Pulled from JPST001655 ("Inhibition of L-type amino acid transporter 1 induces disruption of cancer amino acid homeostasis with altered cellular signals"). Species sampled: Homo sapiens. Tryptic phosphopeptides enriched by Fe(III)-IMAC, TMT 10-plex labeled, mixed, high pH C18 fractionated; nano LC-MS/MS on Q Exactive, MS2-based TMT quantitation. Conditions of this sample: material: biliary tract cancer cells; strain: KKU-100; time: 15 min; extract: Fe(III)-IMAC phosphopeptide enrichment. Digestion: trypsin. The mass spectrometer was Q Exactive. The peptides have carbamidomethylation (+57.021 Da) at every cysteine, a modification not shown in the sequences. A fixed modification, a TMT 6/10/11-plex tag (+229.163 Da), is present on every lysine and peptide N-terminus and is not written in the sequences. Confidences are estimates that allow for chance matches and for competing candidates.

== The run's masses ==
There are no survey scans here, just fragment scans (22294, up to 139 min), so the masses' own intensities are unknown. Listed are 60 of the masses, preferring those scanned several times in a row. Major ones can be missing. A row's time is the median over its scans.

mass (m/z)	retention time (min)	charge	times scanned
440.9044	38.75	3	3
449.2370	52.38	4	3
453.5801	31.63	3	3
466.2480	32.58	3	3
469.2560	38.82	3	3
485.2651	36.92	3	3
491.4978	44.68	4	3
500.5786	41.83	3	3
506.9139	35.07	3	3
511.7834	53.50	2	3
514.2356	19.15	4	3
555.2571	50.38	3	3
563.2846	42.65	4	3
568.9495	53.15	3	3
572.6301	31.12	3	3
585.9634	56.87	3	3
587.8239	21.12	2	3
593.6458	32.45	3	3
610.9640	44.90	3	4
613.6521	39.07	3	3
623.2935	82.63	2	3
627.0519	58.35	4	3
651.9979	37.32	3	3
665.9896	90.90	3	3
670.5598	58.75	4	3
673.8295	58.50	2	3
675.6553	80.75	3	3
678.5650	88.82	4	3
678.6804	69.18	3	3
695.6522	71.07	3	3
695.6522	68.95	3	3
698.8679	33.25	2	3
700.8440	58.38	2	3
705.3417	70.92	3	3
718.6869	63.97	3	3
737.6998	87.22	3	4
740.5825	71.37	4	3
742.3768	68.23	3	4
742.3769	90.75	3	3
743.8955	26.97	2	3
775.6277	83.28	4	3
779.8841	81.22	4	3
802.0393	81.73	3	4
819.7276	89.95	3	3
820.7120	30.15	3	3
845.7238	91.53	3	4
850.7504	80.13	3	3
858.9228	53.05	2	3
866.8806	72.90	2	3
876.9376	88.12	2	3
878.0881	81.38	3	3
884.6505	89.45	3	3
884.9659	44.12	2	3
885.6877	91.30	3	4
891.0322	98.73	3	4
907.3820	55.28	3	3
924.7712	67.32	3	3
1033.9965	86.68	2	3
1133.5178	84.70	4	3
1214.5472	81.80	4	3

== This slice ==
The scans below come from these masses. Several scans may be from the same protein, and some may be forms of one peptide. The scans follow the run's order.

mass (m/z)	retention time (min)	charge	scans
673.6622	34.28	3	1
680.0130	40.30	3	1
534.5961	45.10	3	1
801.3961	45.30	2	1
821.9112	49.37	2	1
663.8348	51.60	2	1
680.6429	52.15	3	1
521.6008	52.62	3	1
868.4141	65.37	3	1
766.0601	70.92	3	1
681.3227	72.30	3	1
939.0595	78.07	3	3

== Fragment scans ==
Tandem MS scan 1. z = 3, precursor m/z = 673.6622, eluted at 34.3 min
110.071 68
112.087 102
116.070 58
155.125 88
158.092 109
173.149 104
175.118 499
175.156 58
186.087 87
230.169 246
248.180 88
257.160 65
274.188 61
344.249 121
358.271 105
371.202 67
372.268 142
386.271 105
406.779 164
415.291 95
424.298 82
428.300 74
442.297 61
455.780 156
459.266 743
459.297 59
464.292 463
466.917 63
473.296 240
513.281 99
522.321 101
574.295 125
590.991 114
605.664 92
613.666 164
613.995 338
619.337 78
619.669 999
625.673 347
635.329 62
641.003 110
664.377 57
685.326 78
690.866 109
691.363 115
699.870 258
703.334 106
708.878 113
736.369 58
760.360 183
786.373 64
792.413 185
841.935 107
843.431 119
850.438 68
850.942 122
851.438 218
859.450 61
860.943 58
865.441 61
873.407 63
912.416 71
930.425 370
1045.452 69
ID: RKS[Phospho]DGSM[Oxidation]EDANVR
P(correct): 98%
Matched peaks: 112.087 immonium R-NH3 | 158.092 y1-NH3 | 175.118 y1 | 230.169 tag ion | 257.160 y2-NH3 | 274.188 y2 | 371.202 y3-NH3 | 372.268 b2²⁺ | 386.271 b1 | 406.779 b3-H3PO4²⁺ | 459.266 y4 | 464.292 b4-H3PO4²⁺ | 513.281 b4²⁺ | 574.295 y5 | 641.003 precursor-H3PO4³⁺ | 685.326 y6-H2O | 703.334 y6 | 786.373 y7-CH4SO | 873.407 b11²⁺ | 930.425 y9-CH4SO | 1045.452 y10-CH4SO

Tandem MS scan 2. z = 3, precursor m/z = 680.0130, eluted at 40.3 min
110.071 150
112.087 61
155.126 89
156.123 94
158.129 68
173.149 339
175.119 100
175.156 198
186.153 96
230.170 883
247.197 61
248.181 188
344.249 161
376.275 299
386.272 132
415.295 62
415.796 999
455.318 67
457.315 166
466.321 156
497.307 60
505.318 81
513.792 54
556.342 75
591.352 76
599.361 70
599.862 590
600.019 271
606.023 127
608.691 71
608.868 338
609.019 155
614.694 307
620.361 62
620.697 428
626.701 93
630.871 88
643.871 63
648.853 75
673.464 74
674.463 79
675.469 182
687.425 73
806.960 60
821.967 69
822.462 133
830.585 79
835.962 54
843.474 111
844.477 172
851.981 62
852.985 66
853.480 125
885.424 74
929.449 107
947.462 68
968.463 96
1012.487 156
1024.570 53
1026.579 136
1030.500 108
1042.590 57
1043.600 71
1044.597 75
ID: RTS[Phospho]EEDT[Phospho]PKK
P(correct): 70%
Alternatives: RT[Phospho]SEEDT[Phospho]PKK - 25%
The doubt is over which residue is modified.
Matched peaks, taking the likeliest candidate: 112.087 immonium R-NH3 | 230.170 tag ion | 376.275 y1 | 386.272 b1 | 415.796 y3²⁺ | 457.315 y4-H3PO4²⁺ | 497.307 y4-H2O²⁺ | 556.342 b3-H3PO4 | 643.871 y7-H3PO4²⁺ | 830.585 y3 | 929.449 b6-H3PO4

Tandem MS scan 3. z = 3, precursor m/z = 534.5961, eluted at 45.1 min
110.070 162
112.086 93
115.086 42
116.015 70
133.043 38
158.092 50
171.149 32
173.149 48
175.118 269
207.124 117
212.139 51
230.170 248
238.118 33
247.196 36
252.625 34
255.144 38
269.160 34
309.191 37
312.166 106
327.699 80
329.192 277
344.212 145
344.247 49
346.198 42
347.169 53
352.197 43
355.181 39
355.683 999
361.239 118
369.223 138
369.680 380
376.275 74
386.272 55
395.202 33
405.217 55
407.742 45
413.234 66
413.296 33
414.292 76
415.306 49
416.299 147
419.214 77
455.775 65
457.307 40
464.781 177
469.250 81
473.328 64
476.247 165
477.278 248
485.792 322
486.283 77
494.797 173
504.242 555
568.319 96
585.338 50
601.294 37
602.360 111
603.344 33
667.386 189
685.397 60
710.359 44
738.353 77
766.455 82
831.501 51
ID: NCPHVVVGT[Phospho]PGR
P(correct): 90%
Matched peaks: 110.070 immonium H | 112.086 immonium R-NH3 | 133.043 immonium C(cam) | 158.092 y1-NH3 | 175.118 y1 | 230.170 tag ion | 312.166 y3-NH3 | 329.192 y3 | 344.212 b1 | 369.680 b4²⁺ | 419.214 b5²⁺ | 469.250 y5-H3PO4 | 476.247 a2 | 504.242 b2 | 568.319 y6-H3PO4 | 601.294 b3 | 667.386 y7-H3PO4 | 710.359 a4 | 738.353 b4 | 766.455 y8-H3PO4

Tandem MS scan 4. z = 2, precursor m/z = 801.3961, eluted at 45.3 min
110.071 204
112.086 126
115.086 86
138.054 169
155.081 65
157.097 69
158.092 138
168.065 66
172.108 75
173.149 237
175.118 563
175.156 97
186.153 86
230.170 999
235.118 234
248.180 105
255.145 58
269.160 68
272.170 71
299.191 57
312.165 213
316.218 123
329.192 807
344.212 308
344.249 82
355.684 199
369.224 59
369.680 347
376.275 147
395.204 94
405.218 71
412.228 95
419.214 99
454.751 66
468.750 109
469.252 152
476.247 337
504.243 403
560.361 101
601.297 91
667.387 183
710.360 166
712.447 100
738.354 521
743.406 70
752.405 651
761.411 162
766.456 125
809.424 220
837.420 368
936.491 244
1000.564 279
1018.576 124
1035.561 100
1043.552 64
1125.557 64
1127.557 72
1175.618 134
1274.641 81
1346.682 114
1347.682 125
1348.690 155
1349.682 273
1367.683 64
The same neutral mass as scan 3, in a different charge state and at about the same time. Shared peaks include scan 3's b1, b2, b3, b4, y1 and y3.
ID: NCPHVVVGT[Phospho]PGR
P(correct): 99%
Matched peaks: 110.071 immonium H | 112.086 immonium R-NH3 | 155.081 PG internal | 157.097 VG internal | 158.092 y1-NH3 | 175.118 y1 | 230.170 tag ion | 235.118 PH internal | 312.165 y3-NH3 | 316.218 a1 | 329.192 y3 | 344.212 b1 | 412.228 y4-H3PO4 | 468.750 b6²⁺ | 469.252 y5-H3PO4 | 476.247 a2 | 504.243 b2 | 601.297 b3 | 667.387 y7-H3PO4 | 710.360 a4 | 738.354 b4 | 752.405 precursor-H3PO4²⁺ | 766.456 y8-H3PO4 | 809.424 a5 | 837.420 b5 | 936.491 b6 | 1000.564 y10-H3PO4 | 1035.561 b7 | 1175.618 b9-H3PO4

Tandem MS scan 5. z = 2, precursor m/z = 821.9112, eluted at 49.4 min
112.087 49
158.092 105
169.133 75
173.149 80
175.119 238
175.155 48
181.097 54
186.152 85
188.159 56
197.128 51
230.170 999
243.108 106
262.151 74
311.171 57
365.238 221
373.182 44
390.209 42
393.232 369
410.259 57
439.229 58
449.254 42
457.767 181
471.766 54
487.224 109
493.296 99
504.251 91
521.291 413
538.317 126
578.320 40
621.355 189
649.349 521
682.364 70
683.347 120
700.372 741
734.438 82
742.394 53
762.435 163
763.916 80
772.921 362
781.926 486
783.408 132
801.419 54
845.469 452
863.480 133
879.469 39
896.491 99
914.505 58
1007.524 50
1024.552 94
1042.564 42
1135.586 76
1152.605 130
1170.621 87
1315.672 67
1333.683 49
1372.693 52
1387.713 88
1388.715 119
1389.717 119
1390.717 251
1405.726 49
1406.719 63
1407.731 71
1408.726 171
ID: YQQIT[Phospho]PVNQSR
P(correct): 99%
Matched peaks: 112.087 immonium R-NH3 | 158.092 y1-NH3 | 169.133 PV-CO internal | 175.119 y1 | 197.128 PV internal | 230.170 tag ion | 243.108 NQ internal | 262.151 y2 | 311.171 PVN internal | 365.238 a1 | 373.182 y3-NH3 | 390.209 y3 | 393.232 b1 | 439.229 PVNQ internal | 487.224 y4-NH3 | 493.296 a2 | 504.251 y4 | 521.291 b2 | 621.355 a3 | 649.349 b3 | 682.364 y6-H2O | 683.347 y6-NH3 | 700.372 y6 | 734.438 a4 | 762.435 b4 | 772.921 precursor-H3PO4²⁺ | 783.408 y7-H3PO4 | 845.469 b5-H3PO4 | 896.491 y8-H3PO4 | 1024.552 y9-H3PO4 | 1152.605 y10-H3PO4

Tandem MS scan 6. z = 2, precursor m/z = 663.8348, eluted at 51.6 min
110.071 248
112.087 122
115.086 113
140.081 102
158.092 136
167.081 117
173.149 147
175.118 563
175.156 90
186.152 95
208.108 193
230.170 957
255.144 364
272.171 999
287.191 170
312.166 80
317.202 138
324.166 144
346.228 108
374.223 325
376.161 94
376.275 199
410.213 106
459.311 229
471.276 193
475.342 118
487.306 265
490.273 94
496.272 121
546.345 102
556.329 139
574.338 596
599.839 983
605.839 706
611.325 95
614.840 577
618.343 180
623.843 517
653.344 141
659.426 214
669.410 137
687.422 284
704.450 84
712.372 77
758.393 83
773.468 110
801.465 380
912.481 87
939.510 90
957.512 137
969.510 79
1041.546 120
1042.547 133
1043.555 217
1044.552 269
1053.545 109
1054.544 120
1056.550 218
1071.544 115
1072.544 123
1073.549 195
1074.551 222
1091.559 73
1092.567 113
ID: GSISLNSS[Phospho]PR
P(correct): 95%
Matched peaks: 112.087 immonium R-NH3 | 158.092 y1-NH3 | 175.118 y1 | 230.170 tag ion | 255.144 y2-NH3 | 272.171 y2 | 287.191 b1 | 346.228 a2 | 374.223 b2 | 459.311 a3 | 487.306 b3 | 546.345 a4 | 556.329 b4-H2O | 574.338 b4 | 614.840 precursor-H3PO4²⁺ | 659.426 a5 | 669.410 b5-H2O | 687.422 b5 | 773.468 a6 | 801.465 b6 | 957.512 b8-H3PO4

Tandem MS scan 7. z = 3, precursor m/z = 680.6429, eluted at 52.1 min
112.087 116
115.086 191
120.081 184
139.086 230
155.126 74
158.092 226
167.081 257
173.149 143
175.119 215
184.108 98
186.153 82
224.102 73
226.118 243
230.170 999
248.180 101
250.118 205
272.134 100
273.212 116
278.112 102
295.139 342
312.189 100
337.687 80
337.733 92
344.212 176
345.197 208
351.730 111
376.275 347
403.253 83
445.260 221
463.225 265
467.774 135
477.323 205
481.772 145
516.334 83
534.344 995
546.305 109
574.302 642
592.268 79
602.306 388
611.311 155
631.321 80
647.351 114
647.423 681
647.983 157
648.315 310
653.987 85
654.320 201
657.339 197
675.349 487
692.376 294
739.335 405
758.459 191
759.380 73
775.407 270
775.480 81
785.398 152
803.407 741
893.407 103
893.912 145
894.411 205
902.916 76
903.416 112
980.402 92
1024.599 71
ID: DKMEGS[Phospho]DFESSGGR
P(correct): 99%
Matched peaks: 112.087 immonium R-NH3 | 120.081 immonium F | 158.092 y1-NH3 | 175.119 y1 | 230.170 tag ion | 272.134 y3-NH3 | 345.197 b1 | 351.730 b2²⁺ | 463.225 y5 | 481.772 b4²⁺ | 592.268 y6 | 602.306 b7-H3PO4²⁺ | 647.983 precursor-H3PO4³⁺ | 648.315 precursor-H3PO4³⁺ isotope | 739.335 y7 | 980.402 y10-H3PO4

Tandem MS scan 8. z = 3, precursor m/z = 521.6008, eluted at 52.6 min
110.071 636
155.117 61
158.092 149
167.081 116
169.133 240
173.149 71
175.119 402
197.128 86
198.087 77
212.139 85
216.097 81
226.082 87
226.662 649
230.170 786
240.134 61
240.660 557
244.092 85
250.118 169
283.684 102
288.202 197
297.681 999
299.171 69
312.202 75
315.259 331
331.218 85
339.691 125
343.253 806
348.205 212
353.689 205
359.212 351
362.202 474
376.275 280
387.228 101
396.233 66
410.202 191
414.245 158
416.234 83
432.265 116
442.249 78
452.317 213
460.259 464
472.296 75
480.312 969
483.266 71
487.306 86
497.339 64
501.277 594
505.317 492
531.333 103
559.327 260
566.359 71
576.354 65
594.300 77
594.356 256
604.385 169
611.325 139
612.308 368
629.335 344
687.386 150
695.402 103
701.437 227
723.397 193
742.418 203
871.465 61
ID: LHNELQSGS[Phospho]LR
P(correct): 90%
Alternatives: LHNELQS[Phospho]GSLR - 10%
The doubt is over which residue is modified.
Matched peaks, taking the likeliest candidate: 110.071 immonium H | 158.092 y1-NH3 | 175.119 y1 | 198.087 QS-H2O internal | 216.097 QS internal | 226.082 NE-H2O internal | 230.170 tag ion | 240.660 b2²⁺ | 244.092 NE internal | 288.202 y2 | 297.681 b3²⁺ | 315.259 a1 | 343.253 b1 | 353.689 b4-NH3²⁺ | 362.202 b4²⁺ | 414.245 y4-H3PO4 | 452.317 a2 | 480.312 b2 | 501.277 y5-H3PO4 | 566.359 a3 | 594.356 b3 | 629.335 y6-H3PO4 | 695.402 a4 | 723.397 b4 | 742.418 y7-H3PO4 | 871.465 y8-H3PO4

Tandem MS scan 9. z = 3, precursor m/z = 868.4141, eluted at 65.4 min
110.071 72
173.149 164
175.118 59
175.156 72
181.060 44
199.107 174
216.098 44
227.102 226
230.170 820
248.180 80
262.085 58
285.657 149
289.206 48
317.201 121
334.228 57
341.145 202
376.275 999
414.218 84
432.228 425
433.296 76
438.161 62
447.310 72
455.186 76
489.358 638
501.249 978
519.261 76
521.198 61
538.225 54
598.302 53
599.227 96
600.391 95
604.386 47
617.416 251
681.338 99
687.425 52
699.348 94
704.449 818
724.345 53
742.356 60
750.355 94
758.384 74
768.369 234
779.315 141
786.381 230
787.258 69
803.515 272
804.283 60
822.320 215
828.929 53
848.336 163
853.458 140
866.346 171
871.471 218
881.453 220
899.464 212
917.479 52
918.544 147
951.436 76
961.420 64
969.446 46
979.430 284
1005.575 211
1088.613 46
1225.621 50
ID: SDS[Phospho]PTSLPENNM[Oxidation]SDVSQLK
P(correct): 98%
Matched peaks: 199.107 PT internal | 216.098 SQ internal | 227.102 PE internal | 230.170 tag ion | 262.085 NM[Oxidation] internal | 289.206 a1 | 317.201 b1 | 341.145 PEN internal | 376.275 y1 | 414.218 b2-H2O | 432.228 b2 | 455.186 PENN internal | 489.358 y2 | 501.249 b3-H3PO4 | 598.302 b4-H3PO4 | 599.227 b3 | 600.391 y3-NH3 | 617.416 y3 | 687.425 y4-NH3 | 699.348 b5-H3PO4 | 704.449 y4 | 779.315 b5-H2O | 786.381 b6-H3PO4 | 803.515 y5 | 866.346 b6-H2O | 899.464 b7-H3PO4 | 918.544 y6 | 979.430 b7-H2O | 1005.575 y7 | 1088.613 y8-CH4SO

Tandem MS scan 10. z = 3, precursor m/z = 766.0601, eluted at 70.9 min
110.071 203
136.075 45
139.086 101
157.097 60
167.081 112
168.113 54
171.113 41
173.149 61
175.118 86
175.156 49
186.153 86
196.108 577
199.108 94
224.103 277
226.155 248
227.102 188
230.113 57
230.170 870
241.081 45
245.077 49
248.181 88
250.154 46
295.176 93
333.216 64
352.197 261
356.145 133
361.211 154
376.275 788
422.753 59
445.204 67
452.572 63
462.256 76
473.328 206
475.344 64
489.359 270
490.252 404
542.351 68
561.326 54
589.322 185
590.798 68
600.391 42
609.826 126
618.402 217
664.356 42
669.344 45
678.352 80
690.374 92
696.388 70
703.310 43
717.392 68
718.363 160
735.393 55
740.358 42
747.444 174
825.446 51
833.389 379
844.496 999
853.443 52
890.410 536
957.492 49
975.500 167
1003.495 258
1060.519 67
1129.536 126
ID: unknown

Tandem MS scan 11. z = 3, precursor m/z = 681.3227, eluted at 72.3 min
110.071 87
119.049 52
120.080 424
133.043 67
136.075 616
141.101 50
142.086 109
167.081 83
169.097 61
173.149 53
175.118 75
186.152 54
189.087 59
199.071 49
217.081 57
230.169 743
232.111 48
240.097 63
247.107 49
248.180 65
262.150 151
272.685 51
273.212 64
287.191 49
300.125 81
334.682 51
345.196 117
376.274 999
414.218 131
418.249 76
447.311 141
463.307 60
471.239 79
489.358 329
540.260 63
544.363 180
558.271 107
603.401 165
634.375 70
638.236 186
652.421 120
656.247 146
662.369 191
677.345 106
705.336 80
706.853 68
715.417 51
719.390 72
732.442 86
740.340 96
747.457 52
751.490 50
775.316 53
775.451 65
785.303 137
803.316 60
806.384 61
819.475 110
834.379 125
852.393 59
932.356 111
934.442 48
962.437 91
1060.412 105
ID: DS[Phospho]GSFEQYSENIK
P(correct): 99%
Matched peaks: 120.080 immonium F | 136.075 immonium Y | 189.087 SE-CO internal | 199.071 SE-H2O internal | 217.081 SE internal | 230.169 tag ion | 345.196 b1 | 376.274 y1 | 414.218 b2-H3PO4 | 471.239 b3-H3PO4 | 489.358 y2 | 558.271 b4-H3PO4 | 603.401 y3 | 638.236 b4-H2O | 656.247 b4 | 705.336 b5-H3PO4 | 715.417 y4-NH3 | 732.442 y4 | 775.316 a5 | 785.303 b5-H2O | 803.316 b5 | 819.475 y5 | 834.379 b6-H3PO4 | 932.356 b6 | 962.437 b7-H3PO4 | 1060.412 b7

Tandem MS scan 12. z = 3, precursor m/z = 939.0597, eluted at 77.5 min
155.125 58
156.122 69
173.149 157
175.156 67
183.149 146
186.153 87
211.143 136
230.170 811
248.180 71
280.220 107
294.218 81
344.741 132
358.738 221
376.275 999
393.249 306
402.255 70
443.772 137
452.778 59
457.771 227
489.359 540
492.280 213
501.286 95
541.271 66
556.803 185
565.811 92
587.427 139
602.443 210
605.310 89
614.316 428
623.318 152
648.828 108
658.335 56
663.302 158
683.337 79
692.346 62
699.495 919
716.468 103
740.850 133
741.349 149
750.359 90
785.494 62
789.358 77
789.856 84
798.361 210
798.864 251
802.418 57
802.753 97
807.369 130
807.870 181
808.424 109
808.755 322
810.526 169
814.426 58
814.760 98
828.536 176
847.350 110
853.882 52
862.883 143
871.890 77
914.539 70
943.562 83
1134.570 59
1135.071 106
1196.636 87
ID: KES[Phospho]ES[Phospho]EDS[Phospho]S[Phospho]DDEPLIK
P(correct): 98%
Matched peaks: 183.149 PL-CO internal | 211.143 PL internal | 230.170 tag ion | 294.218 b1²⁺ | 358.738 b2²⁺ | 376.275 y1 | 393.249 b3-H3PO4²⁺ | 457.771 b4-H3PO4²⁺ | 489.359 y2 | 541.271 b5-H3PO4²⁺ | 587.427 b1 | 602.443 y3 | 663.302 b7-H3PO4²⁺ | 699.495 y4 | 716.468 b2 | 785.494 b3-H3PO4 | 810.526 y5-H2O | 828.536 y5 | 914.539 b4-H3PO4 | 943.562 y6

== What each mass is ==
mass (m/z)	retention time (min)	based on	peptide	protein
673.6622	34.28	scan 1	RKS[Phospho]DGSM[Oxidation]EDANVR	ASPM
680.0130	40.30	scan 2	RTS[Phospho]EEDT[Phospho]PKK (site uncertain)	ING5
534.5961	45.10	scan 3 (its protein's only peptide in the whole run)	NCPHVVVGT[Phospho]PGR	DDX39A (rests on one peptide)
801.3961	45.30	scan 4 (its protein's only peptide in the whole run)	NCPHVVVGT[Phospho]PGR	DDX39A (rests on one peptide)
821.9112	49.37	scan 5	YQQIT[Phospho]PVNQSR	MAP3K20
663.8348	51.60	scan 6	GSISLNSS[Phospho]PR	MAP3K20
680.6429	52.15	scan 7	DKMEGS[Phospho]DFESSGGR	ING5
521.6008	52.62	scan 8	LHNELQSGS[Phospho]LR (site uncertain)	RRP12
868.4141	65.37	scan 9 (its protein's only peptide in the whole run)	SDS[Phospho]PTSLPENNM[Oxidation]SDVSQLK	EXO1 (rests on one peptide)
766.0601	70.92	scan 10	unknown	-
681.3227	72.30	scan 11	DS[Phospho]GSFEQYSENIK	ASPM
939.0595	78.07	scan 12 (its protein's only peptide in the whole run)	KES[Phospho]ES[Phospho]EDS[Phospho]S[Phospho]DDEPLIK	DEK (rests on one peptide)

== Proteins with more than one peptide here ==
- Scans 1 and 11: 2 peptides of Abnormal spindle-like microcephaly-associated protein (ASPM, Q8IZT6). These scans cover residues 575-587 and 1102-1114 of its 3477 residues.
- Scans 2 and 7: 2 peptides of Inhibitor of growth protein 5 (ING5, Q8WYH8). These scans cover residues 113-126 and 146-155 of its 240 residues.
- Scans 5 and 6: 2 peptides of Mitogen-activated protein kinase kinase kinase 20 (MAP3K20, Q9NYL2). These scans cover residues 624-634 and 684-693 of its 800 residues.